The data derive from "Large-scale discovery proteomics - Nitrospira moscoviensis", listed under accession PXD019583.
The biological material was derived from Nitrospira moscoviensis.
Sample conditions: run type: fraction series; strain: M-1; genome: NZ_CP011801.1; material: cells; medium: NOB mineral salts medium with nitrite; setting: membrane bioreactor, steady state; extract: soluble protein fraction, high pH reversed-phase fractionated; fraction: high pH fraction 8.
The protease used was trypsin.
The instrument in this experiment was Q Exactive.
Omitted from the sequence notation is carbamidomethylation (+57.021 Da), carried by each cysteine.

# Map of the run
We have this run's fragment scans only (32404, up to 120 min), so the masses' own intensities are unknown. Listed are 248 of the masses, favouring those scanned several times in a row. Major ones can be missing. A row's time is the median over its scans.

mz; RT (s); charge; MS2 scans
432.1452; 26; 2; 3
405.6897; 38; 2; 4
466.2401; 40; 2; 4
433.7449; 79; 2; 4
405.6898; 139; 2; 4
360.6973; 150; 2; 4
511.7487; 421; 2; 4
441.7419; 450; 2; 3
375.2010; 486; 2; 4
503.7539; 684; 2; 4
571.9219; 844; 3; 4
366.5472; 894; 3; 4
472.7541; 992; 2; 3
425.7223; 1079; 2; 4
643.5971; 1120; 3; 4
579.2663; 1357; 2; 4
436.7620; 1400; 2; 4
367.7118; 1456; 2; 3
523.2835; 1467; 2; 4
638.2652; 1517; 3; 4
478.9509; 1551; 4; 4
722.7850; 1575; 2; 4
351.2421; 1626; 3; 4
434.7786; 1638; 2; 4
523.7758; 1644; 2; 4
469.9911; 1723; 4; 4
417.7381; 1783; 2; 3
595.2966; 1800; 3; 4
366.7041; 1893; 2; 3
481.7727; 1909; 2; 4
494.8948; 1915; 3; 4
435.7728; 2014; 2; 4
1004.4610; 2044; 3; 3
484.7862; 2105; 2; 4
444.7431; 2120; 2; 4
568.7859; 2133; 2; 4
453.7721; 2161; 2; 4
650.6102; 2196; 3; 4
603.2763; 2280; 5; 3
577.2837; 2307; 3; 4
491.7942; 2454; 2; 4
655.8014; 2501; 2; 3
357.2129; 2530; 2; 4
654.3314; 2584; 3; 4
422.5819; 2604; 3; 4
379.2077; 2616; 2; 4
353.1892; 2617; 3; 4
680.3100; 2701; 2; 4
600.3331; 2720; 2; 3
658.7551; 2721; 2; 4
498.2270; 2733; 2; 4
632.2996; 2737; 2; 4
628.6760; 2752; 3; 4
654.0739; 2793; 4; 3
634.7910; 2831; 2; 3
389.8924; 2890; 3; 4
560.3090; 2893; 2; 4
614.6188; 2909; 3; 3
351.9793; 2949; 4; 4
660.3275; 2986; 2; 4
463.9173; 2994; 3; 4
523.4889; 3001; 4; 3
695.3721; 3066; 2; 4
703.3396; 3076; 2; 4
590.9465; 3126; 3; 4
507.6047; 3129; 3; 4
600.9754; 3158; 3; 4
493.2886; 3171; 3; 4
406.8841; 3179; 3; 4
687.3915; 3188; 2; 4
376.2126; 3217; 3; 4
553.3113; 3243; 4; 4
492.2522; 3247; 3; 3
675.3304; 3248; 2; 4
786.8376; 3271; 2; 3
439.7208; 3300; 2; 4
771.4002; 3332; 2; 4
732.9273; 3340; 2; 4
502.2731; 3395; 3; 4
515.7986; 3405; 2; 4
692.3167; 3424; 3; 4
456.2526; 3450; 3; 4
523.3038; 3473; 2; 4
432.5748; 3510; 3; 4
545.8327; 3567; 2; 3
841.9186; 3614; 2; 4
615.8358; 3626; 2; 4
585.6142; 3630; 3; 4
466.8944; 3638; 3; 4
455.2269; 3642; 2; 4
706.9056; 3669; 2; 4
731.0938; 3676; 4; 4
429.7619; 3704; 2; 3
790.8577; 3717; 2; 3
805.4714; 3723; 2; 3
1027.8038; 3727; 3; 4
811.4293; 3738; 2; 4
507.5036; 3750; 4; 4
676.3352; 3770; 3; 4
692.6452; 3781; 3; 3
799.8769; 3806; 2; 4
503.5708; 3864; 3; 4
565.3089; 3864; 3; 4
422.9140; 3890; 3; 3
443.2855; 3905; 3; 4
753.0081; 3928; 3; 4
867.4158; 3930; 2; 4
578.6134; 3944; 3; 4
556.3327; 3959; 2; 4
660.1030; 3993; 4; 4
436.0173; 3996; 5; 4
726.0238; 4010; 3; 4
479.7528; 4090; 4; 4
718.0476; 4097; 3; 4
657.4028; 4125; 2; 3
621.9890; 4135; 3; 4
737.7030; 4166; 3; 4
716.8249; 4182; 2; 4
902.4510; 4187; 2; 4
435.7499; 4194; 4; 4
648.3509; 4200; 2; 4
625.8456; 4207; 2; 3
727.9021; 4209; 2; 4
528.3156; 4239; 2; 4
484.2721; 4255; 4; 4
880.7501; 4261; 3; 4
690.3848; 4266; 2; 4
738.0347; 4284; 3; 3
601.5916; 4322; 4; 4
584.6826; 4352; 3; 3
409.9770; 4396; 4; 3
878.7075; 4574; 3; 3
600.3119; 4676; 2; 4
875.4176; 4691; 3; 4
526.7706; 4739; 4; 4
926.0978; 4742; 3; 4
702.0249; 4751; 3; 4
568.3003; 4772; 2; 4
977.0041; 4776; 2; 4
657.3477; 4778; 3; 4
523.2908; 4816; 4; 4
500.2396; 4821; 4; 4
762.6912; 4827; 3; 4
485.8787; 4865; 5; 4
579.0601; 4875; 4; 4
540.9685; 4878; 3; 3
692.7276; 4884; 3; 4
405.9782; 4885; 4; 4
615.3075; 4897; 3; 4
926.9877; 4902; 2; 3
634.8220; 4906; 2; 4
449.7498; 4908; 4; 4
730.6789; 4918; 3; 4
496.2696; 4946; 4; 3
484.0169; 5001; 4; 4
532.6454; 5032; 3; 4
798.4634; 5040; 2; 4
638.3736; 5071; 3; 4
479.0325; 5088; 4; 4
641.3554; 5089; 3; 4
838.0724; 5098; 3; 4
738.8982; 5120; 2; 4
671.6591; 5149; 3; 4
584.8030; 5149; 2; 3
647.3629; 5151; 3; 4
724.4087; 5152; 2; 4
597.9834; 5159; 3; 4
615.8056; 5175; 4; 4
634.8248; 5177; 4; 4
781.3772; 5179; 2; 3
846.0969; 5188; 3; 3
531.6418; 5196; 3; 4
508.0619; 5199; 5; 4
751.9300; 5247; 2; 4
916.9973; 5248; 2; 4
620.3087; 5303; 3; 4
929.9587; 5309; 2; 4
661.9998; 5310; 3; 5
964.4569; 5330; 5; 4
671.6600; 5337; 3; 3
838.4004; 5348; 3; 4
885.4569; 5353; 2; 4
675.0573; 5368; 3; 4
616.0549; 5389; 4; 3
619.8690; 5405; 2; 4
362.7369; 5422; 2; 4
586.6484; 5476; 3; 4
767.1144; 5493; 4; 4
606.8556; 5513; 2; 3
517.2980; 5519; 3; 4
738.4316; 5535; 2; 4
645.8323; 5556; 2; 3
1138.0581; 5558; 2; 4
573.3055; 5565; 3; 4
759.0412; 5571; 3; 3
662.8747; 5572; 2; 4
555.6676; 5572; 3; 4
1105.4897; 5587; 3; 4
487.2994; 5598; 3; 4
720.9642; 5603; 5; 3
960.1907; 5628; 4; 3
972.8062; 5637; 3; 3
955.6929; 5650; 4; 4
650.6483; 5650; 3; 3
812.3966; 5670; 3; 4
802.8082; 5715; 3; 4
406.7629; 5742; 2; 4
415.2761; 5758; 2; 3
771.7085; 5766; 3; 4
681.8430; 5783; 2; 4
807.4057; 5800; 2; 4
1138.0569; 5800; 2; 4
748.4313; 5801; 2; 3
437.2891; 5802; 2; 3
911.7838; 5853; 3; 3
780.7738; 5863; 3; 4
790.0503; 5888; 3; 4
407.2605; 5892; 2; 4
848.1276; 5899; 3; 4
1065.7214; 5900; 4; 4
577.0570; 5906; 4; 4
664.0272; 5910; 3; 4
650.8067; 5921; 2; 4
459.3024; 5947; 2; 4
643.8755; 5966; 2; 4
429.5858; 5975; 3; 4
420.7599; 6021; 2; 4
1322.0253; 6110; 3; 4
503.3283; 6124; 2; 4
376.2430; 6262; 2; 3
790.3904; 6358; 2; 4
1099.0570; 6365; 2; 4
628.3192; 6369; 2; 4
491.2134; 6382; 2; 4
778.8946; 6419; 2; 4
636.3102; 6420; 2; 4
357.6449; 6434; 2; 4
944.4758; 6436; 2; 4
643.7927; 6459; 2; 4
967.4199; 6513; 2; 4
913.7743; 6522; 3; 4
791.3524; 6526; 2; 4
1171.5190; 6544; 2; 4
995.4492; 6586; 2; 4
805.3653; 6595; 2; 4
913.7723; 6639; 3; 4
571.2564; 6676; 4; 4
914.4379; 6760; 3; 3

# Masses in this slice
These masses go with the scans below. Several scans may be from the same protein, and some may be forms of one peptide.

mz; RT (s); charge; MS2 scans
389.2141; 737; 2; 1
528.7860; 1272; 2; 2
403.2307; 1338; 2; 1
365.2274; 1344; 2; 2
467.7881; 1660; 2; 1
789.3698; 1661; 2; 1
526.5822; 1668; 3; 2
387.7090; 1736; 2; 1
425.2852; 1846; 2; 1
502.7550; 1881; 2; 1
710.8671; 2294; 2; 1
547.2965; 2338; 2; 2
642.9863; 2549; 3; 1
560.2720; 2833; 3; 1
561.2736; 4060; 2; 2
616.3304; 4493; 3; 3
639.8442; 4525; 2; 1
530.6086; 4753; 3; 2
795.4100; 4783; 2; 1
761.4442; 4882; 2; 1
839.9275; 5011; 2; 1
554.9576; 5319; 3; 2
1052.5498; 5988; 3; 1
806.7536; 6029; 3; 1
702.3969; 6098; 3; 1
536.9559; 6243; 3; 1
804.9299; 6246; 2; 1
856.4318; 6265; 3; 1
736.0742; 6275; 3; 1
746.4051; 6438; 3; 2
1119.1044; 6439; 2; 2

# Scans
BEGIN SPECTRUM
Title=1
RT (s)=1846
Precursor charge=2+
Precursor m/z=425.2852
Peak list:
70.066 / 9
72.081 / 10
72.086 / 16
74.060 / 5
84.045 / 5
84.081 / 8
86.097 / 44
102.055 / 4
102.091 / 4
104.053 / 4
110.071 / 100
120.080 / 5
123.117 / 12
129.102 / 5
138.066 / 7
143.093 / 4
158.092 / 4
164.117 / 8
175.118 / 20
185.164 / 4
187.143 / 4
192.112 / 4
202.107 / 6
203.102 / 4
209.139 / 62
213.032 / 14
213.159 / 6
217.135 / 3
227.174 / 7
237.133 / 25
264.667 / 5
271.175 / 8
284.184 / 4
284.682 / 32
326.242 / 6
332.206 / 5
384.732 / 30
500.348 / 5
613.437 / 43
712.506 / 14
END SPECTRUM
Suggested sequence: HVLLVIR, high
Ion assignments:
m/z 72.081: imm V
m/z 86.097: imm L/I
m/z 110.071: imm H
m/z 158.092: y1-NH3
m/z 175.118: y1
m/z 185.164: internal-VL-CO
m/z 209.139: a2
m/z 213.159: internal-VL
m/z 227.174: internal-LL
m/z 237.133: b2
m/z 271.175: y2-NH3
m/z 326.242: internal-VLL
m/z 332.206: b3-H2O
m/z 500.348: y4
m/z 613.437: y5
m/z 712.506: y6

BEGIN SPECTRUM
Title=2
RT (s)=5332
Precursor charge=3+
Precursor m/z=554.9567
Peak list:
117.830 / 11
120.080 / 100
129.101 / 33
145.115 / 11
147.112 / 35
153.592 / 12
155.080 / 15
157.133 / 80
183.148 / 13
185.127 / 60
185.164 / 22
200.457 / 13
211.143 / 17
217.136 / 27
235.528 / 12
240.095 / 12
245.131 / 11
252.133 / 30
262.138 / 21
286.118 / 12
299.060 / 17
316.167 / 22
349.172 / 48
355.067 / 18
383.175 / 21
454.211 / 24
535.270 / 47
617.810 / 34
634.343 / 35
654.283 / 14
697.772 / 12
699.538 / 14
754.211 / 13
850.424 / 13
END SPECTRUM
Suggested sequence: ALMLPPGMAFVSVSDK, high
Ion assignments:
m/z 120.080: imm F
m/z 129.101: y1-H2O
m/z 147.112: y1
m/z 155.080: internal-PG
m/z 157.133: a2
m/z 183.148: internal-LP-CO
m/z 185.127: b2
m/z 211.143: internal-LP
m/z 217.136: internal-LM-CO
m/z 245.131: internal-LM
m/z 252.133: internal-PPG
m/z 262.138: y2
m/z 316.167: b3
m/z 349.172: y3
m/z 383.175: internal-PPGM
m/z 454.211: internal-PPGMA
m/z 535.270: y5
m/z 617.810: y12 2+
m/z 634.343: y6

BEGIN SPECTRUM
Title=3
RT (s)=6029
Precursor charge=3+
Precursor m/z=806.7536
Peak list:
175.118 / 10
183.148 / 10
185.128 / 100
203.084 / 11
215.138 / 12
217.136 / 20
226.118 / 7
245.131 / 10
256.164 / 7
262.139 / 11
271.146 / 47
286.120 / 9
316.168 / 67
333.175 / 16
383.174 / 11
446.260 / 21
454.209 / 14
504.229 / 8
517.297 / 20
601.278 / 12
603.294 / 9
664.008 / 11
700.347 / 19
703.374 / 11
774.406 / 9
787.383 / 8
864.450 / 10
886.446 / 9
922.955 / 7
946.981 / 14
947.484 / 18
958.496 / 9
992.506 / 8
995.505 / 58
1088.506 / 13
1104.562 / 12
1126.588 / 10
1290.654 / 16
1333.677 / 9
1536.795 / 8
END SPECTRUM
Relative to scan 2, this peptide measures about 755.39 Da heavier. The peaks in common include scan 2's b2, b3 and y2. Moved by the same mass, divided by the ion's charge: scan 2's y3 to 1104.562 (y10 here), y5 to 1290.654 (y12 here), y12 2+ to 995.505 (y19 2+ here).
Suggested sequence: ALMLPPGMAFVSVSDKAWALADK, high
Ion assignments:
m/z 185.128: b2
m/z 203.084: internal-MA
m/z 217.136: internal-LM-CO
m/z 245.131: internal-LM
m/z 256.164: internal-ALA
m/z 262.139: y2
m/z 286.120: internal-PGM
m/z 316.168: b3
m/z 333.175: y3
m/z 383.174: internal-PPGM
m/z 446.260: y4
m/z 454.209: internal-PPGMA
m/z 504.229: internal-PGMAF
m/z 517.297: y5
m/z 601.278: internal-PPGMAF
m/z 603.294: internal-PGMAFV
m/z 703.374: y6
m/z 774.406: y7
m/z 864.450: b9-H2O
m/z 946.981: y18 2+
m/z 947.484: y18 2+ isotope
m/z 995.505: y19 2+
m/z 1104.562: y10
m/z 1290.654: y12
m/z 1536.795: y14

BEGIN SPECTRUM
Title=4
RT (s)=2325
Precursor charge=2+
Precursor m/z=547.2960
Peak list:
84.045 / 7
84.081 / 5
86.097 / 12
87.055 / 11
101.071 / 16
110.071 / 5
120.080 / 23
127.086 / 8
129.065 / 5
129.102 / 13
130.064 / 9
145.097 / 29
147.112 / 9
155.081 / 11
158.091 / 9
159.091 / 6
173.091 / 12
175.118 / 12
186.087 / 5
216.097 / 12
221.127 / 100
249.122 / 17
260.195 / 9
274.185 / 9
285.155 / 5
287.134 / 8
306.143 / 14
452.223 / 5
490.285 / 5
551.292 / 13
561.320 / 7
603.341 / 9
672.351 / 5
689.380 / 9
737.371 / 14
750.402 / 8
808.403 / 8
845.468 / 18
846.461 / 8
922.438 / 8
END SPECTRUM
Suggested sequence: TFGVQATEIK, high
Ion assignments:
m/z 84.045: imm E-H2O
m/z 84.081: imm K-NH3
m/z 86.097: imm L/I
m/z 101.071: imm Q
m/z 120.080: imm F
m/z 129.102: y1-H2O
m/z 145.097: internal-AT-CO
m/z 147.112: y1
m/z 155.081: internal-AT-H2O
m/z 173.091: internal-AT
m/z 221.127: a2
m/z 249.122: b2
m/z 260.195: y2
m/z 285.155: internal-GVQ
m/z 306.143: b3
m/z 490.285: y4
m/z 561.320: y5
m/z 672.351: y6-NH3
m/z 689.380: y6
m/z 845.468: y8

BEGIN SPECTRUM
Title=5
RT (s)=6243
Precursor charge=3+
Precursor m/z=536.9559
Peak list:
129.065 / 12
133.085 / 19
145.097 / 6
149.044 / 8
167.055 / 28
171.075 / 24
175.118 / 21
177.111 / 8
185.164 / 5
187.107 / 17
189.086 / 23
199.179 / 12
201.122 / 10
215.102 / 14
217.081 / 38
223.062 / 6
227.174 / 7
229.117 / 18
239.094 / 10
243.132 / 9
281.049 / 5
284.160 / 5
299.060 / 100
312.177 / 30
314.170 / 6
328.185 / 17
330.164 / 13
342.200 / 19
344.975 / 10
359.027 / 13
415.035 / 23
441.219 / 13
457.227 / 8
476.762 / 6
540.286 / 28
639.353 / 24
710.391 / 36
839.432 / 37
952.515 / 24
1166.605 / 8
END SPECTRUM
Suggested sequence: TDLLDVLEAVVEHR, high
Ion assignments:
m/z 175.118: y1
m/z 187.107: internal-DV-CO
m/z 189.086: a2
m/z 199.179: internal-LL-CO
m/z 201.122: internal-DL-CO
m/z 215.102: internal-DV
m/z 217.081: b2
m/z 227.174: internal-LL
m/z 229.117: internal-DL
m/z 243.132: internal-LE
m/z 312.177: y2
m/z 314.170: internal-LEA
m/z 328.185: internal-LDV
m/z 330.164: b3
m/z 342.200: internal-DLL
m/z 441.219: y3
m/z 457.227: internal-DLLD
m/z 476.762: y8 2+
m/z 540.286: y4
m/z 639.353: y5
m/z 710.391: y6
m/z 839.432: y7
m/z 952.515: y8
m/z 1166.605: y10

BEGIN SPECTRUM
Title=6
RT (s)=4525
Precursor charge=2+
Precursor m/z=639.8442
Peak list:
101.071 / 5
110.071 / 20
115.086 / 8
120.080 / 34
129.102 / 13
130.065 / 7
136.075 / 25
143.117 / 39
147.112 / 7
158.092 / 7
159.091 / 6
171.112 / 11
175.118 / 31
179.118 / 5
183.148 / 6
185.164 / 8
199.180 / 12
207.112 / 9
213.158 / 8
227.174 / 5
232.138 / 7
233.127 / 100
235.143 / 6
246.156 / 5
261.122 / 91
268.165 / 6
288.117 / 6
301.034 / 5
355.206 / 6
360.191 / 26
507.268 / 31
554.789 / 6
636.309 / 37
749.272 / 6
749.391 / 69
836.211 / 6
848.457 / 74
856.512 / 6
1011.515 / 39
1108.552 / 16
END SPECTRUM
Suggested sequence: GLPYVLEFNAR, high
Ion assignments:
m/z 120.080: imm F
m/z 136.075: imm Y
m/z 143.117: a2
m/z 158.092: y1-NH3
m/z 171.112: b2
m/z 175.118: y1
m/z 185.164: internal-VL-CO
m/z 213.158: internal-VL
m/z 233.127: internal-PY-CO
m/z 246.156: y2
m/z 261.122: internal-PY
m/z 268.165: b3
m/z 360.191: internal-PYV
m/z 507.268: y4
m/z 554.789: y9 2+
m/z 636.309: y5
m/z 749.391: y6
m/z 848.457: y7
m/z 1011.515: y8

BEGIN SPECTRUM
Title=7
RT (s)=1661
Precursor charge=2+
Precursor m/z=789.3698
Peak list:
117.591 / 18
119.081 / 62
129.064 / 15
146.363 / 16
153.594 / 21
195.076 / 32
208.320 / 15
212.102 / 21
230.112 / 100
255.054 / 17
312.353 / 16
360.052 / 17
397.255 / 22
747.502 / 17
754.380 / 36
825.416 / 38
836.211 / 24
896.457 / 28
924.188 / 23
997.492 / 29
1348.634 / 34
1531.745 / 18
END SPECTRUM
Suggested sequence: TQYGMTAAGGQDHLK, fairly high
Ion assignments:
m/z 129.064: internal-AG
m/z 212.102: b2-H2O
m/z 230.112: b2
m/z 397.255: y3
m/z 754.380: y7
m/z 825.416: y8
m/z 896.457: y9
m/z 997.492: y10
m/z 1348.634: y13

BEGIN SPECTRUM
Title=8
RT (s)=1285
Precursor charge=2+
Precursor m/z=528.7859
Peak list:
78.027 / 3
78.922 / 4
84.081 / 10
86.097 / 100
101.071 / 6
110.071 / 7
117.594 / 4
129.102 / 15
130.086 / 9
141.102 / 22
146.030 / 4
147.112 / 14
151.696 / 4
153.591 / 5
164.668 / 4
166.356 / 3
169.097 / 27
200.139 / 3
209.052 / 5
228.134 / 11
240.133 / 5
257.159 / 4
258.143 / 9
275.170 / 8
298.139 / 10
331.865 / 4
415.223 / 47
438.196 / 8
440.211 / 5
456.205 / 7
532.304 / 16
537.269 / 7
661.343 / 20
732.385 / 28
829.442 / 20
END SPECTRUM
Suggested sequence: GGLPAEGTVQK, high
Ion assignments:
m/z 84.081: imm K-NH3
m/z 86.097: imm L/I
m/z 101.071: imm Q
m/z 129.102: y1-H2O
m/z 130.086: y1-NH3
m/z 141.102: internal-PA-CO
m/z 147.112: y1
m/z 169.097: internal-PA
m/z 200.139: a3
m/z 228.134: b3
m/z 257.159: y2-H2O
m/z 258.143: y2-NH3
m/z 275.170: y2
m/z 298.139: internal-PAE
m/z 415.223: y8 2+
m/z 456.205: internal-PAEGT
m/z 532.304: y5
m/z 661.343: y6
m/z 732.385: y7
m/z 829.442: y8

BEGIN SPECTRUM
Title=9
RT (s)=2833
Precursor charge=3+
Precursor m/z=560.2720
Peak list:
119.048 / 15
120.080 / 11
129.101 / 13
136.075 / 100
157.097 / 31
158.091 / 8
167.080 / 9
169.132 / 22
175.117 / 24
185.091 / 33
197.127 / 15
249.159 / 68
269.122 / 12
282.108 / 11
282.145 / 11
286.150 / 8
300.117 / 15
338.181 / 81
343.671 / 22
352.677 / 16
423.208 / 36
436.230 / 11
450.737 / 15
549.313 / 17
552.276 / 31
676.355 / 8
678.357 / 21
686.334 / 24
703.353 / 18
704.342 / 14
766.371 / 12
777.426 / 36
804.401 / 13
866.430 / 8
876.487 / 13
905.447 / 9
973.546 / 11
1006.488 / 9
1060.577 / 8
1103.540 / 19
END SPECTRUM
Suggested sequence: YLPSDPTTTHLDYR, high
Ion assignments:
m/z 136.075: imm Y
m/z 157.097: internal-PS-CO
m/z 158.091: y1-NH3
m/z 167.080: internal-PS-H2O
m/z 175.117: y1
m/z 185.091: internal-PS
m/z 249.159: a2
m/z 282.108: internal-PSD-H2O
m/z 300.117: internal-PSD
m/z 338.181: y2
m/z 343.671: y5-NH3 2+
m/z 552.276: y9 2+
m/z 686.334: y5-NH3
m/z 703.353: y5
m/z 804.401: y6
m/z 905.447: y7
m/z 1006.488: y8
m/z 1103.540: y9
Apparently also in the isolation window: ERHPPSPVVELFNR/3 at m/z 559.63, with b2 286.150, b3 423.208, y3 436.230, y4 549.313, y5 678.357, b6 704.342, y6 777.426, y7 876.487, y8 973.546, y9 1060.577

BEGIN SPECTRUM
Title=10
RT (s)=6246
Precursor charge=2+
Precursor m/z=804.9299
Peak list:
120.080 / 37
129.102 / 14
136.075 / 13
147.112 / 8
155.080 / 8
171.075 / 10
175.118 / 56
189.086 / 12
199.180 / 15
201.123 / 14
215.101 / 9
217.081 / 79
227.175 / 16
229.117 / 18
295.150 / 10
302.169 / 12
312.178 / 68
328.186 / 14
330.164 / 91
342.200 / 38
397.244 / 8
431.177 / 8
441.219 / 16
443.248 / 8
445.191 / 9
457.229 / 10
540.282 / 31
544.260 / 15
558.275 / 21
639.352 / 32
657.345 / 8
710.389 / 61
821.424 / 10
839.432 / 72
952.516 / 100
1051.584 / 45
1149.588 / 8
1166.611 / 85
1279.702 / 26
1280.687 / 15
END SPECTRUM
The same neutral mass as scan 5, at another charge and at about the same time. Shared peaks include that scan's y2, y3, y4, y5, y6, y7, y8 and y10.
Suggested sequence: TDLLDVLEAVVEHR, high
Ion assignments:
m/z 175.118: y1
m/z 189.086: a2
m/z 199.180: internal-LL-CO
m/z 201.123: internal-DL-CO
m/z 215.101: internal-DV
m/z 217.081: b2
m/z 227.175: internal-LL
m/z 229.117: internal-DL
m/z 295.150: y2-NH3
m/z 302.169: a3
m/z 312.178: y2
m/z 328.186: internal-LDV
m/z 330.164: b3
m/z 342.200: internal-DLL
m/z 441.219: y3
m/z 443.248: b4
m/z 457.229: internal-DLLD
m/z 540.282: y4
m/z 558.275: b5
m/z 639.352: y5
m/z 657.345: b6
m/z 710.389: y6
m/z 821.424: y7-H2O
m/z 839.432: y7
m/z 952.516: y8
m/z 1051.584: y9
m/z 1149.588: y10-NH3
m/z 1166.611: y10
m/z 1279.702: y11

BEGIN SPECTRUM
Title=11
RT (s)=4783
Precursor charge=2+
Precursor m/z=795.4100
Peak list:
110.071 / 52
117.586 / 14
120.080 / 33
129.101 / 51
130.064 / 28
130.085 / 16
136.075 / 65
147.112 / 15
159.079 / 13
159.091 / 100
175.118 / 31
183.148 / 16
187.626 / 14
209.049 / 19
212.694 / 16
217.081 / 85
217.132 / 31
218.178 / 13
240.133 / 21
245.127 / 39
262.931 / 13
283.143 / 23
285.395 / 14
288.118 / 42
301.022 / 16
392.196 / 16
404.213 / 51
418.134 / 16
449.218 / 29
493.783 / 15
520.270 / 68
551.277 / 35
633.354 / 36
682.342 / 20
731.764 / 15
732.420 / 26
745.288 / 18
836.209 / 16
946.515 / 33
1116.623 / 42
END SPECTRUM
Suggested sequence: TDAWGLDVVITGSQK, high
Ion assignments:
m/z 129.101: y1-H2O
m/z 130.085: y1-NH3
m/z 147.112: y1
m/z 159.091: imm W
m/z 217.081: b2
m/z 288.118: b3
m/z 520.270: y5
m/z 633.354: y6
m/z 732.420: y7
m/z 946.515: y9
m/z 1116.623: y11

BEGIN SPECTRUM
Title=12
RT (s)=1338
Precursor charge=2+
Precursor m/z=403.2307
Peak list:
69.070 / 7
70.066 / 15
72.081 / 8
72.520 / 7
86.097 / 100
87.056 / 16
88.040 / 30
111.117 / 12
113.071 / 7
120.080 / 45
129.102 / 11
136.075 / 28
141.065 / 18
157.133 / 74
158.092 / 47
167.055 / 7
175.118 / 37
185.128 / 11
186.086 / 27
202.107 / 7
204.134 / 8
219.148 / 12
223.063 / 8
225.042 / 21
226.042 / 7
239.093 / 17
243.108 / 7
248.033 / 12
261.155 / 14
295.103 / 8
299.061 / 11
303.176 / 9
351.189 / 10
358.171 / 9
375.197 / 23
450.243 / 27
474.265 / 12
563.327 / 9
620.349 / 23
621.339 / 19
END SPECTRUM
Suggested sequence: ALFVNGGK, high
Ion assignments:
m/z 72.081: imm V
m/z 86.097: imm L/I
m/z 87.056: imm N
m/z 120.080: imm F
m/z 129.102: y1-H2O
m/z 157.133: a2
m/z 185.128: b2
m/z 204.134: y2
m/z 261.155: y3
m/z 358.171: y4-NH3
m/z 375.197: y4
m/z 474.265: y5
m/z 621.339: y6
Apparently also in the isolation window: NAGIFQR/2 at m/z 403.22, with y1 175.118, b2 186.086, b3 243.108, y2 303.176, y3 450.243, y4 563.327, y5 620.349

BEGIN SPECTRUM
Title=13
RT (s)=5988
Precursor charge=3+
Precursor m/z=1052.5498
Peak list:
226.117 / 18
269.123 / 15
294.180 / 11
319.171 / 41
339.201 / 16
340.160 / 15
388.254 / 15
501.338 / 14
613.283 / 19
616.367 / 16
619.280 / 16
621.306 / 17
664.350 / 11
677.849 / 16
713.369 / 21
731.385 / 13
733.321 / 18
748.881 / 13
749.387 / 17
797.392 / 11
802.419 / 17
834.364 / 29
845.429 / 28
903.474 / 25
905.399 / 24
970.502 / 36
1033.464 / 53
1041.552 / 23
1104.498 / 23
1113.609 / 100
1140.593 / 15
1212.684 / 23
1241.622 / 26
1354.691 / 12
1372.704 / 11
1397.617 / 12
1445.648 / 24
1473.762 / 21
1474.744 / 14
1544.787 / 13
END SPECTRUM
Suggested sequence: KPQLFCAPGNAGIAALATCVPITADDIAGLK selected as M+2, high
Ion assignments:
m/z 226.117: internal-PQ
m/z 269.123: internal-PGN
m/z 339.201: internal-PQL
m/z 340.160: internal-APGN
m/z 388.254: y4
m/z 501.338: y5
m/z 613.283: internal-PITADD
m/z 616.367: y6
m/z 621.306: b12 2+
m/z 677.849: b13 2+
m/z 713.369: b14 2+
m/z 731.385: y7
m/z 748.881: b15 2+
m/z 749.387: b15 2+ isotope
m/z 802.419: y8
m/z 845.429: b7
m/z 903.474: y9
m/z 1113.609: y11
m/z 1212.684: y12
m/z 1241.622: b12
m/z 1354.691: b13
m/z 1372.704: y13
m/z 1473.762: y14
m/z 1544.787: y15

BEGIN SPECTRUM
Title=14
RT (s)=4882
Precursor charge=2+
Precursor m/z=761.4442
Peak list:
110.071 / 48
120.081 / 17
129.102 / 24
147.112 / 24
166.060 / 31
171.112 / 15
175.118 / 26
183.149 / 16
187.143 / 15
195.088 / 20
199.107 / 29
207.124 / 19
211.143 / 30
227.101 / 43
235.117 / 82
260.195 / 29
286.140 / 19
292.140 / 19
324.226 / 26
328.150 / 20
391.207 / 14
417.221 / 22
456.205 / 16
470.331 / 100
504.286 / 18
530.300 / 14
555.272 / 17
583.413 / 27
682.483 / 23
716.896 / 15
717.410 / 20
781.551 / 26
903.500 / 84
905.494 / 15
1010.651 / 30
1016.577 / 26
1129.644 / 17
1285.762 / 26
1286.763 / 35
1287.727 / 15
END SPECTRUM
Suggested sequence: LGDPETQVVLPLLK, high
Ion assignments:
m/z 129.102: y1-H2O
m/z 147.112: y1
m/z 171.112: b2
m/z 260.195: y2
m/z 286.140: b3
m/z 324.226: internal-LPL
m/z 328.150: internal-PET
m/z 456.205: internal-PETQ
m/z 470.331: y4
m/z 555.272: internal-PETQV
m/z 583.413: y5
m/z 682.483: y6
m/z 781.551: y7
m/z 1010.651: y9

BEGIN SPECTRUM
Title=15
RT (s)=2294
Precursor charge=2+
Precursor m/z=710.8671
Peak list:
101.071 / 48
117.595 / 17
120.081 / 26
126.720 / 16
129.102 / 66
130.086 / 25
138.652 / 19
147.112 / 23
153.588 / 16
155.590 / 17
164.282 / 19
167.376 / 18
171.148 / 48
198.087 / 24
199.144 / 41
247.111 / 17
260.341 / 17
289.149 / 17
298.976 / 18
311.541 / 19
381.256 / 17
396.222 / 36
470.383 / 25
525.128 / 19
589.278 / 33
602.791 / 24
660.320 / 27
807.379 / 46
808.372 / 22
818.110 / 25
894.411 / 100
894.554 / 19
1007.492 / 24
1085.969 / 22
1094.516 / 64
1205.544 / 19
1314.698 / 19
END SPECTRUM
Suggested sequence: VVQSISFAGGHYR, high
Ion assignments:
m/z 101.071: imm Q
m/z 120.081: imm F
m/z 171.148: a2
m/z 199.144: b2
m/z 396.222: b4-H2O
m/z 589.278: y5
m/z 602.791: y11-H2O 2+
m/z 660.320: y6
m/z 807.379: y7
m/z 894.411: y8
m/z 1007.492: y9
m/z 1094.516: y10
m/z 1205.544: y11-NH3

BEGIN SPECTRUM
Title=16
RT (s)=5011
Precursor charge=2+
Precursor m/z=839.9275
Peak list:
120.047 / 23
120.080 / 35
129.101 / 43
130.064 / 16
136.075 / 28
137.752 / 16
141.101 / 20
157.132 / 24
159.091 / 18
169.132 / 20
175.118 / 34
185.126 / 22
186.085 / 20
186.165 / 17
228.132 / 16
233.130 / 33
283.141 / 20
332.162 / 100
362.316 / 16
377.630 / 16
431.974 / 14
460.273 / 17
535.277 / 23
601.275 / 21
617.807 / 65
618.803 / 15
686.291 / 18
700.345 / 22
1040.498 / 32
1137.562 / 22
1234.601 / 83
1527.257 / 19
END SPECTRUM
Relative to scan 2, this peptide measures about 15.99 Da heavier. The peaks in common include that scan's b2, y5 and y12 2+. Shifted by that mass: that scan's b3 to 332.162.
Suggested sequence: ALM[Oxidation]LPPGMAFVSVSDK, fairly high
Ion assignments:
m/z 120.080: imm F
m/z 129.101: y1-H2O
m/z 157.132: a2
m/z 185.126: b2
m/z 332.162: b3
m/z 535.277: y5
m/z 601.275: internal-PPGMAF
m/z 617.807: y12 2+
m/z 1040.498: y10
m/z 1137.562: y11
m/z 1234.601: y12

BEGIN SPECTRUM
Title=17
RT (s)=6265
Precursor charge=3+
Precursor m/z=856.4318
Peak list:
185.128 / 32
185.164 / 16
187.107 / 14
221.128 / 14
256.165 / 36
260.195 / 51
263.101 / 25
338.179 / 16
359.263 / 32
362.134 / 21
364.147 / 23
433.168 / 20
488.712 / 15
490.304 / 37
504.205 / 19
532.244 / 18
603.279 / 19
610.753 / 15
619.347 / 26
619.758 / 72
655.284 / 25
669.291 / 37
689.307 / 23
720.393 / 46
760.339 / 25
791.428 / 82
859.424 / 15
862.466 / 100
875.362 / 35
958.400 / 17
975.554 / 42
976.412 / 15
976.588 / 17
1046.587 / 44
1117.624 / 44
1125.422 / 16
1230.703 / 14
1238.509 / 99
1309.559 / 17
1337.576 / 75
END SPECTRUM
Suggested sequence: LSHMGYADTFDVIAALAATEMVLK, high
Ion assignments:
m/z 185.128: internal-IA
m/z 256.165: internal-IAA
m/z 260.195: y2
m/z 263.101: internal-FD
m/z 338.179: b3
m/z 359.263: y3
m/z 362.134: internal-TEM
m/z 364.147: internal-DTF
m/z 488.712: b9 2+
m/z 490.304: y4
m/z 610.753: b11-H2O 2+
m/z 619.347: y5
m/z 619.758: b11 2+
m/z 669.291: b12 2+
m/z 689.307: b6
m/z 720.393: y6
m/z 760.339: b7
m/z 791.428: y7
m/z 862.466: y8
m/z 875.362: b8
m/z 958.400: b9-H2O
m/z 975.554: y9
m/z 976.412: b9
m/z 1046.587: y10
m/z 1117.624: y11
m/z 1230.703: y12
m/z 1238.509: b11
m/z 1337.576: b12

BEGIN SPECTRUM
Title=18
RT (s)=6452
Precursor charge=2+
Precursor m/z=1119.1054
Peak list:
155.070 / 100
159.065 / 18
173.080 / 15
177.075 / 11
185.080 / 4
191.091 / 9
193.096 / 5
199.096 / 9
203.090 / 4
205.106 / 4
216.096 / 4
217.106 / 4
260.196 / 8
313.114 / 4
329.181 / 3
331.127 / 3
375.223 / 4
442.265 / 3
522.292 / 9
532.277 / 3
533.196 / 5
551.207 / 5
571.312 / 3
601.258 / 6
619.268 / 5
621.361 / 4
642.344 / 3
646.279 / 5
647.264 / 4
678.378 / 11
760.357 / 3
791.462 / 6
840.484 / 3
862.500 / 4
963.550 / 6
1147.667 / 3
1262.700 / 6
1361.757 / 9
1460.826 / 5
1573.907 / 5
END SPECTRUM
Suggested sequence: GYDNTILVVDAITALGVFDIK, high
Ion assignments:
m/z 193.096: a2
m/z 260.196: y2
m/z 329.181: internal-NTI
m/z 375.223: y3
m/z 442.265: internal-NTIL
m/z 522.292: y4
m/z 533.196: b5-H2O
m/z 551.207: b5
m/z 621.361: y5
m/z 646.279: b6-H2O
m/z 647.264: b6-NH3
m/z 678.378: y6
m/z 760.357: b7-NH3
m/z 791.462: y7
m/z 862.500: y8
m/z 963.550: y9
m/z 1147.667: y11
m/z 1262.700: y12
m/z 1361.757: y13
m/z 1460.826: y14
m/z 1573.907: y15

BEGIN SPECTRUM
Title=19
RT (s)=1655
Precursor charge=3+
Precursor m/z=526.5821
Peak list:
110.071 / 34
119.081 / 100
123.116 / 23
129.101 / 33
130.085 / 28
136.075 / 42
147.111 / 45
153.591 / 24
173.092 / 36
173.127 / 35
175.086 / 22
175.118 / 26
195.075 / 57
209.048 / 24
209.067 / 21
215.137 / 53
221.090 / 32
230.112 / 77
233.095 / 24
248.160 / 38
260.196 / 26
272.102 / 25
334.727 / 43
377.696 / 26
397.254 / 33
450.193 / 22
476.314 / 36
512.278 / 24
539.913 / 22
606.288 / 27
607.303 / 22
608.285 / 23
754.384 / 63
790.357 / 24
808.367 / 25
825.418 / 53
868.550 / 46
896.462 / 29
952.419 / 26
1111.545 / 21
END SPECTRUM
Same neutral mass as scan 7, at another charge and at about the same time. The peaks in common include scan 7's b2, y3, y7, y8 and y9.
Suggested sequence: TQYGMTAAGGQDHLK, high
Ion assignments:
m/z 110.071: imm H
m/z 129.101: y1-H2O
m/z 130.085: y1-NH3
m/z 136.075: imm Y
m/z 147.111: y1
m/z 230.112: b2
m/z 260.196: y2
m/z 377.696: y7 2+
m/z 397.254: y3
m/z 450.193: b4
m/z 512.278: y4
m/z 754.384: y7
m/z 825.418: y8
m/z 896.462: y9

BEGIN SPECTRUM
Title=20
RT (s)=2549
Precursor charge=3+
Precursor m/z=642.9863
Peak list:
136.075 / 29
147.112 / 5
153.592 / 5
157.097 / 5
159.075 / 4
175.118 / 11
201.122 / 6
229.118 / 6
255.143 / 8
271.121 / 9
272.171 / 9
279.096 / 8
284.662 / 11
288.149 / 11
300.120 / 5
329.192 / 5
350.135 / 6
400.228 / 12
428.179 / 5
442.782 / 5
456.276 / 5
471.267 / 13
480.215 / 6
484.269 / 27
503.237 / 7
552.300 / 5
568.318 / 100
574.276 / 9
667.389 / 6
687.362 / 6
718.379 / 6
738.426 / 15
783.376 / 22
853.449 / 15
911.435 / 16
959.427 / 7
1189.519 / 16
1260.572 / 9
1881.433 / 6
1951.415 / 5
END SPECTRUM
Suggested sequence: MRPVPSDQYDAVPAAGPR, high
Ion assignments:
m/z 136.075: imm Y
m/z 175.118: y1
m/z 255.143: y2-NH3
m/z 271.121: b2-NH3
m/z 272.171: y2
m/z 279.096: internal-YD
m/z 284.662: y6 2+
m/z 288.149: b2
m/z 300.120: internal-PSD
m/z 329.192: y3
m/z 350.135: internal-YDA
m/z 400.228: y4
m/z 428.179: internal-PSDQ
m/z 456.276: a4
m/z 471.267: y5
m/z 484.269: b4
m/z 568.318: y6
m/z 667.389: y7
m/z 738.426: y8
m/z 783.376: b7
m/z 853.449: y9
m/z 911.435: b8
m/z 1189.519: b10
m/z 1260.572: b11

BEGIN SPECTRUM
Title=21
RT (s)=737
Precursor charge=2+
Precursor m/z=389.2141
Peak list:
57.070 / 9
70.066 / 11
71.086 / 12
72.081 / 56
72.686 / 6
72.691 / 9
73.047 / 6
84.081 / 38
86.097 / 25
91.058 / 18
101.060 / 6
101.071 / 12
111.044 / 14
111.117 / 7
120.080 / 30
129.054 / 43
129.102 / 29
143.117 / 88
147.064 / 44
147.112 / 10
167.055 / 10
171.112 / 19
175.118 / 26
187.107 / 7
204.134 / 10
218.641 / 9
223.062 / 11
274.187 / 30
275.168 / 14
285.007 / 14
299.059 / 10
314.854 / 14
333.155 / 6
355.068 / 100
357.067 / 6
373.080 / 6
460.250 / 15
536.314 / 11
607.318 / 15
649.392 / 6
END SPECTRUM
Suggested sequence: AVFGQAGK, high
Ion assignments:
m/z 72.081: imm V
m/z 84.081: imm K-NH3
m/z 101.071: imm Q
m/z 120.080: imm F
m/z 129.102: y1-H2O
m/z 143.117: a2
m/z 147.112: y1
m/z 171.112: b2
m/z 187.107: y2-NH3
m/z 204.134: y2
m/z 275.168: y3
m/z 333.155: internal-FGQ
m/z 460.250: y5
m/z 607.318: y6

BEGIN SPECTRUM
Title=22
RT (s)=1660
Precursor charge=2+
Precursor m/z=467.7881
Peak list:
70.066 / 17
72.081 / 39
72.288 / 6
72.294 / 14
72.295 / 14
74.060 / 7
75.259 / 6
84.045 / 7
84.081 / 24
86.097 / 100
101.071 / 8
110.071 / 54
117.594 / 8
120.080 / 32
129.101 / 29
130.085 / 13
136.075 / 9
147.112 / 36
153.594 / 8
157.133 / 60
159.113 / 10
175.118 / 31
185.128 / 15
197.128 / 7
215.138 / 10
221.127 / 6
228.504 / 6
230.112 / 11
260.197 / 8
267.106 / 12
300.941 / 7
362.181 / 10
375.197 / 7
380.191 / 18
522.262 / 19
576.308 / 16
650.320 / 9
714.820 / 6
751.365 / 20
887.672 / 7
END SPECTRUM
Suggested sequence: HELPVVIK, medium
Ion assignments:
m/z 70.066: imm P
m/z 72.081: imm V
m/z 84.045: imm E-H2O
m/z 84.081: imm K-NH3
m/z 86.097: imm L/I
m/z 110.071: imm H
m/z 129.101: y1-H2O
m/z 130.085: y1-NH3
m/z 147.112: y1
m/z 197.128: internal-PV
m/z 260.197: y2
m/z 267.106: b2
m/z 362.181: b3-H2O
m/z 380.191: b3
m/z 576.308: b5
Apparently also in the isolation window: AITQFAER/2 at m/z 468.25, with y1 175.118, b2 185.128, y3 375.197, y4 522.262, y5 650.320, y6 751.365

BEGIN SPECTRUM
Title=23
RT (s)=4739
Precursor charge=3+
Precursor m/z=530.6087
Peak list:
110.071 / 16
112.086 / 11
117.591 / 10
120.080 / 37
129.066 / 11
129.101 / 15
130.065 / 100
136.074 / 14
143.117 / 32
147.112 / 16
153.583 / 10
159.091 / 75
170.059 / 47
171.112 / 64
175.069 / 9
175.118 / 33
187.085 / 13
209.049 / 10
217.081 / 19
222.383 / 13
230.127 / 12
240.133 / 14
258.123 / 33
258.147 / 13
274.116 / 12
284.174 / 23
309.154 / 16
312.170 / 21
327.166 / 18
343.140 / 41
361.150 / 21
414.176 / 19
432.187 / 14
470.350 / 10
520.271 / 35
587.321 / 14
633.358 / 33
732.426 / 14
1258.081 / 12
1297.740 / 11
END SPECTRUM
The same neutral mass as scan 11, in a different charge state. Shared peaks include that scan's b2, y1, y5, y6 and y7.
Suggested sequence: TDAWGLDVVITGSQK, fairly high
Ion assignments:
m/z 129.101: y1-H2O
m/z 147.112: y1
m/z 159.091: imm W
m/z 217.081: b2
m/z 258.147: y2-NH3
m/z 520.271: y5
m/z 633.358: y6
m/z 732.426: y7

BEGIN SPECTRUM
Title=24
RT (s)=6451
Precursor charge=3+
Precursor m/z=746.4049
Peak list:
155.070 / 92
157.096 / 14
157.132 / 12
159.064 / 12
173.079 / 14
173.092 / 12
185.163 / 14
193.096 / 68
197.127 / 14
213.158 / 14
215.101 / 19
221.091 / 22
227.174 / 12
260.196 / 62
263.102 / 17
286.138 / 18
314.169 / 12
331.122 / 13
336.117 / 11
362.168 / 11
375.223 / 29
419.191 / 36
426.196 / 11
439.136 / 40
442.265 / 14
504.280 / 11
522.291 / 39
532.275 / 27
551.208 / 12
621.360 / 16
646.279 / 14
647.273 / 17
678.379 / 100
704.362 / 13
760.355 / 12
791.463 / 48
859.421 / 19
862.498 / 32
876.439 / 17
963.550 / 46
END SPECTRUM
The same neutral mass as scan 18, at another charge and at about the same time. Recurring here: scan 18's y2, y3, y4, y5, y6, y7, y8 and y9.
Suggested sequence: GYDNTILVVDAITALGVFDIK, high
Ion assignments:
m/z 157.096: internal-GV
m/z 173.092: internal-TA
m/z 185.163: internal-LV-CO
m/z 193.096: a2
m/z 213.158: internal-LV
m/z 215.101: internal-VD
m/z 221.091: b2
m/z 227.174: internal-IL
m/z 260.196: y2
m/z 263.102: internal-FD
m/z 286.138: internal-VDA
m/z 314.169: internal-VVD
m/z 331.122: internal-DNT
m/z 336.117: b3
m/z 362.168: internal-VFD
m/z 375.223: y3
m/z 419.191: internal-GVFD
m/z 442.265: internal-NTIL
m/z 504.280: y4-H2O
m/z 522.291: y4
m/z 551.208: b5
m/z 621.360: y5
m/z 646.279: b6-H2O
m/z 647.273: b6-NH3
m/z 678.379: y6
m/z 760.355: b7-NH3
m/z 791.463: y7
m/z 859.421: b8-NH3
m/z 862.498: y8
m/z 876.439: b8
m/z 963.550: y9

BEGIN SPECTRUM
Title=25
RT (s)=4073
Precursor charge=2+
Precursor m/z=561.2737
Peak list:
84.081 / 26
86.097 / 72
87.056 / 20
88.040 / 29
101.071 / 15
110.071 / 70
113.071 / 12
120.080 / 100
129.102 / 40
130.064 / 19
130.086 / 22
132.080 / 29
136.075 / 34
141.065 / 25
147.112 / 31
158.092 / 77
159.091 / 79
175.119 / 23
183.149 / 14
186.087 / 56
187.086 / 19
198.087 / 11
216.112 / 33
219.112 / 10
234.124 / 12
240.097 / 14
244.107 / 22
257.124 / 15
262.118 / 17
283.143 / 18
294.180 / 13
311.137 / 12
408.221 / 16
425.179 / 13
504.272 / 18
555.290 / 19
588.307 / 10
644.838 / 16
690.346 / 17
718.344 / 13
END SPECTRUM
Suggested sequence: NAAFYFNFK, high
Ion assignments:
m/z 84.081: imm K-NH3
m/z 87.056: a1
m/z 120.080: imm F
m/z 129.102: y1-H2O
m/z 130.086: y1-NH3
m/z 136.075: imm Y
m/z 147.112: y1
m/z 158.092: a2
m/z 186.087: b2
m/z 240.097: b3-NH3
m/z 257.124: b3
m/z 294.180: y2
m/z 408.221: y3
m/z 425.179: internal-YFN
m/z 555.290: y4

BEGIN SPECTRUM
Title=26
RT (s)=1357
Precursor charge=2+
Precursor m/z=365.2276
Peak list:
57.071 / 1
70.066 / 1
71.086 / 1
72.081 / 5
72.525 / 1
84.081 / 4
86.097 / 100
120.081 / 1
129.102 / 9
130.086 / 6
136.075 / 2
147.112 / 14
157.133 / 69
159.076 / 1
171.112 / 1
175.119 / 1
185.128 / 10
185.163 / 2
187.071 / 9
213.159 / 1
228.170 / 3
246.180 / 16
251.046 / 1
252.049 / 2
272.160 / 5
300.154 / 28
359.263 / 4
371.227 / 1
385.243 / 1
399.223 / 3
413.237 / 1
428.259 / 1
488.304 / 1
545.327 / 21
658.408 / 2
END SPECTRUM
Suggested sequence: ALGEIVK, high
Ion assignments:
m/z 72.081: imm V
m/z 84.081: imm K-NH3
m/z 86.097: imm L/I
m/z 129.102: y1-H2O
m/z 130.086: y1-NH3
m/z 147.112: y1
m/z 157.133: a2
m/z 159.076: internal-GE-CO
m/z 171.112: internal-LG
m/z 185.128: b2
m/z 185.163: internal-IV-CO
m/z 187.071: internal-GE
m/z 213.159: internal-IV
m/z 228.170: y2-H2O
m/z 246.180: y2
m/z 300.154: internal-LGE
m/z 359.263: y3
m/z 399.223: internal-GEIV
m/z 413.237: internal-LGEI
m/z 488.304: y4
m/z 545.327: y5
m/z 658.408: y6

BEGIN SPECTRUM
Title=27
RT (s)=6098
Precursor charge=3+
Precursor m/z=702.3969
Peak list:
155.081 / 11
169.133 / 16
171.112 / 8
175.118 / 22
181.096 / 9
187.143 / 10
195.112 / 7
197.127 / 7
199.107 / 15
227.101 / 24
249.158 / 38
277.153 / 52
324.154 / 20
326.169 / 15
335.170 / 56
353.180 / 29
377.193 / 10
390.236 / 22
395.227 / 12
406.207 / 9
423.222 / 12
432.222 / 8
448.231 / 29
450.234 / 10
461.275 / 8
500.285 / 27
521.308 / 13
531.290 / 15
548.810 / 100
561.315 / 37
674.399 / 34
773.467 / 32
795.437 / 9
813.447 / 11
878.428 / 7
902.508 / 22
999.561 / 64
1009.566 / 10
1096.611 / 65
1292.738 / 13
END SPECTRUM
Suggested sequence: YLLAPGPTPVPPEVLLAMAR, high
Ion assignments:
m/z 155.081: internal-PG
m/z 169.133: internal-PV-CO
m/z 171.112: internal-PT-CO
m/z 175.118: y1
m/z 181.096: internal-PT-H2O
m/z 195.112: internal-PP
m/z 197.127: internal-PV
m/z 199.107: internal-PT
m/z 227.101: internal-PE
m/z 249.158: a2
m/z 277.153: b2
m/z 324.154: internal-PPE
m/z 326.169: internal-PEV
m/z 353.180: internal-PGPT
m/z 377.193: y3
m/z 390.236: b3
m/z 395.227: internal-PTPV
m/z 423.222: internal-VPPE
m/z 448.231: y4
m/z 450.234: internal-PGPTP
m/z 461.275: b4
m/z 500.285: y9 2+
m/z 548.810: y10 2+
m/z 561.315: y5
m/z 674.399: y6
m/z 773.467: y7
m/z 795.437: b8-H2O
m/z 813.447: b8
m/z 902.508: y8
m/z 999.561: y9
m/z 1009.566: b10
m/z 1096.611: y10
m/z 1292.738: y12

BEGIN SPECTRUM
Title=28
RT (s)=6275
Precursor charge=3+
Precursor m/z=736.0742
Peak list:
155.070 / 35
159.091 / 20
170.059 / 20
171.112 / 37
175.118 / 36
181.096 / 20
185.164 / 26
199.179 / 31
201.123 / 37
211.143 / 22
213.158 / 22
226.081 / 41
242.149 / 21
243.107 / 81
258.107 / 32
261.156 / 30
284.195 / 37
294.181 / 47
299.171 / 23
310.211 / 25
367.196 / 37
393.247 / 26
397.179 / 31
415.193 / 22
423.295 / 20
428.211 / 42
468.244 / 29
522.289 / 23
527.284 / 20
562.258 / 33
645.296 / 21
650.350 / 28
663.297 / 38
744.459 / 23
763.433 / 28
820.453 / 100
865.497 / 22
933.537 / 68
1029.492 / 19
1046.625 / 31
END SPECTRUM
Suggested sequence: NQTAFTPTVSLIIGLQEVFK, high
Ion assignments:
m/z 171.112: internal-IG
m/z 201.123: internal-TV
m/z 226.081: b2-NH3
m/z 242.149: internal-LQ
m/z 243.107: b2
m/z 258.107: internal-QE
m/z 284.195: internal-IIG
m/z 294.181: y2
m/z 299.171: internal-GLQ
m/z 393.247: y3
m/z 397.179: b4-H2O
m/z 415.193: b4
m/z 428.211: internal-GLQE
m/z 522.289: y4
m/z 562.258: b5
m/z 645.296: b6-H2O
m/z 650.350: y5
m/z 763.433: y6
m/z 820.453: y7
m/z 933.537: y8
m/z 1029.492: b10-H2O
m/z 1046.625: y9

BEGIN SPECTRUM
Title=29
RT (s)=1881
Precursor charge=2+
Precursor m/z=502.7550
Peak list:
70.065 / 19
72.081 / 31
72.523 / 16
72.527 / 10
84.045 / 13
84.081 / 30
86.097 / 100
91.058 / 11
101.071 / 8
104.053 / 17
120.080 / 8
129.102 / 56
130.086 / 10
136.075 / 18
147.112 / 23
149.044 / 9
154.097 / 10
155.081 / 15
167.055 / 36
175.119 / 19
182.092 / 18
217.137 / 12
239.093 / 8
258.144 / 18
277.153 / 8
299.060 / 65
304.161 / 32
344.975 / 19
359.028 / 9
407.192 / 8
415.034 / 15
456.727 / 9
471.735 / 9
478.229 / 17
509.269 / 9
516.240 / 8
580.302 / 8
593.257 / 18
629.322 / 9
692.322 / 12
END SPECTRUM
Suggested sequence: QAIVDAMEK, high
Ion assignments:
m/z 72.081: imm V
m/z 84.045: imm E-H2O
m/z 84.081: imm K-NH3
m/z 86.097: imm L/I
m/z 101.071: a1
m/z 104.053: imm M
m/z 129.102: y1-H2O
m/z 130.086: y1-NH3
m/z 147.112: y1
m/z 182.092: b2-H2O
m/z 258.144: y2-H2O
m/z 407.192: y3
m/z 478.229: y4
m/z 509.269: b5-H2O
m/z 580.302: b6-H2O
m/z 593.257: y5
m/z 692.322: y6

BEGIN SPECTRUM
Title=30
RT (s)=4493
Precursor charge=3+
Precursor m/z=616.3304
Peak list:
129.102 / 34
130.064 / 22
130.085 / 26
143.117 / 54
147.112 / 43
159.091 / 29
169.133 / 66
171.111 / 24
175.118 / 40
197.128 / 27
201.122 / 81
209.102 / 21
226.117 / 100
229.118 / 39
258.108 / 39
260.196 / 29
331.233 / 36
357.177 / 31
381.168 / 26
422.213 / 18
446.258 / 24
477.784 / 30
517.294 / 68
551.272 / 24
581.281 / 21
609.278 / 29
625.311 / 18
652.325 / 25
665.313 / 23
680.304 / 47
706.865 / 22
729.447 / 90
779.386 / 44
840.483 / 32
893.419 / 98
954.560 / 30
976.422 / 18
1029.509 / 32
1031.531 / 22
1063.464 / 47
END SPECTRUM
Suggested sequence: VEWGHAVNPQLVADALK, high
Ion assignments:
m/z 129.102: y1-H2O
m/z 130.085: y1-NH3
m/z 143.117: internal-AV-CO
m/z 147.112: y1
m/z 159.091: imm W
m/z 171.111: internal-AV
m/z 201.122: a2
m/z 209.102: internal-HA
m/z 226.117: internal-PQ
m/z 229.118: b2
m/z 258.108: internal-ADA
m/z 260.196: y2
m/z 331.233: y3
m/z 357.177: internal-VADA
m/z 381.168: internal-WGH
m/z 422.213: internal-HAVN
m/z 446.258: y4
m/z 477.784: y9 2+
m/z 517.294: y5
m/z 581.281: a5
m/z 609.278: b5
m/z 680.304: b6
m/z 729.447: y7
m/z 779.386: b7
m/z 840.483: y8-NH3
m/z 893.419: b8
m/z 954.560: y9

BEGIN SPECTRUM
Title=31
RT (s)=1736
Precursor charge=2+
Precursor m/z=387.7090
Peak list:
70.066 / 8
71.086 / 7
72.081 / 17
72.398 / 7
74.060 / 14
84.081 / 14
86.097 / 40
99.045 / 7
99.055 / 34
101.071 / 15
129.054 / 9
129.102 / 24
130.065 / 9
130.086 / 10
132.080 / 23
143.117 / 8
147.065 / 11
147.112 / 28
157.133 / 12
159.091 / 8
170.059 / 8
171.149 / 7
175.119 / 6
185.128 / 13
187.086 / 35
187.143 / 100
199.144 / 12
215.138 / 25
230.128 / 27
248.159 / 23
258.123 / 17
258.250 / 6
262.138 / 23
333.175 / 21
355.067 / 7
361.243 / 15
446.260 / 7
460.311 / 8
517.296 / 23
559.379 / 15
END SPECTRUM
Relative to scan 3, the neutral mass is about 1643.84 Da lighter. Recurring here: that scan's y2, y3, y4 and y5.
Suggested sequence: AWALADK, high
Ion assignments:
m/z 84.081: imm K-NH3
m/z 86.097: imm L/I
m/z 129.102: y1-H2O
m/z 130.086: y1-NH3
m/z 147.112: y1
m/z 159.091: imm W
m/z 230.128: a2
m/z 258.123: b2
m/z 262.138: y2
m/z 333.175: y3
m/z 446.260: y4
m/z 517.296: y5

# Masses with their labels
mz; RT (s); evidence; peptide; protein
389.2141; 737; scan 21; AVFGQAGK; purD
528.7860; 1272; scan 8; GGLPAEGTVQK; DUF3592 domain-containing protein (A0A0K2G981)
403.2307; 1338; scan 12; ALFVNGGK; sgaA
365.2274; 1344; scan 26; ALGEIVK; sgaA
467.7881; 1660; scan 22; HELPVVIK (uncertain); purD, if the peptide is right
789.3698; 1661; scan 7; TQYGMTAAGGQDHLK; sgaA
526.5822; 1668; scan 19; TQYGMTAAGGQDHLK; sgaA
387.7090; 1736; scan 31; AWALADK; sgaA
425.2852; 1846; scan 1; HVLLVIR; DUF3592 domain-containing protein (A0A0K2G981)
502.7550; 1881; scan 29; QAIVDAMEK; purD
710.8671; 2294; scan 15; VVQSISFAGGHYR; purD
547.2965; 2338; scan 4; TFGVQATEIK; sgaA
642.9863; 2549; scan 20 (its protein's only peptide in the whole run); MRPVPSDQYDAVPAAGPR; Phosphate-starvation-inducible E (A0A0K2GEK3) (rests on one peptide)
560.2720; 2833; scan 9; YLPSDPTTTHLDYR; DUF3592 domain-containing protein (A0A0K2G981)
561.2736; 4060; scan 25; NAAFYFNFK; sgaA
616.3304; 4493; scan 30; VEWGHAVNPQLVADALK; sgaA
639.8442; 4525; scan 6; GLPYVLEFNAR; purD
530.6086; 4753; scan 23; TDAWGLDVVITGSQK; sgaA
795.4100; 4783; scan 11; TDAWGLDVVITGSQK; sgaA
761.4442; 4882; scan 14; LGDPETQVVLPLLK; purD
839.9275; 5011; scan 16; ALM[Oxidation]LPPGMAFVSVSDK; sgaA
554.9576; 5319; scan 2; ALMLPPGMAFVSVSDK; sgaA
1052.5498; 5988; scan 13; KPQLFCAPGNAGIAALATCVPITADDIAGLK selected as M+2; purD
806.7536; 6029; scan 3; ALMLPPGMAFVSVSDKAWALADK; sgaA
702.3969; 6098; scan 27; YLLAPGPTPVPPEVLLAMAR; sgaA
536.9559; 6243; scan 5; TDLLDVLEAVVEHR; purD
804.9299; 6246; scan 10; TDLLDVLEAVVEHR; purD
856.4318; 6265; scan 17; LSHMGYADTFDVIAALAATEMVLK; sgaA
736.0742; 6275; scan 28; NQTAFTPTVSLIIGLQEVFK; sgaA
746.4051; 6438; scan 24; GYDNTILVVDAITALGVFDIK; sgaA
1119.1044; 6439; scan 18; GYDNTILVVDAITALGVFDIK; sgaA

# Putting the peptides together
- Scans 1, 8 and 9: 3 peptides of DUF3592 domain-containing protein (NITMOv2_1064, A0A0K2G981). These scans cover residues 110-123, 153-159 and 163-173 of its 242 residues.
- Scans 2, 3, 4, 7, 11, 12, 16, 17, 18, 19, 23, 24, 25, 26, 27, 28, 30 and 31: 14 peptides of Serine-glyoxylate transaminase (sgaA, A0A0K2GGS4). These scans cover residues 5-24, 80-87, 98-124, 149-214, 217-225, 234-253, 315-329 and 335-358 of its 380 residues.
- Scans 5, 6, 10, 13, 14, 15, 21 and 29: 7 peptides of Phosphoribosylamine--glycine ligase (purD, A0A0K2GC88). These scans cover residues 25-55, 164-180, 277-315 and 400-412 of its 424 residues. Scan 22 may belong here too.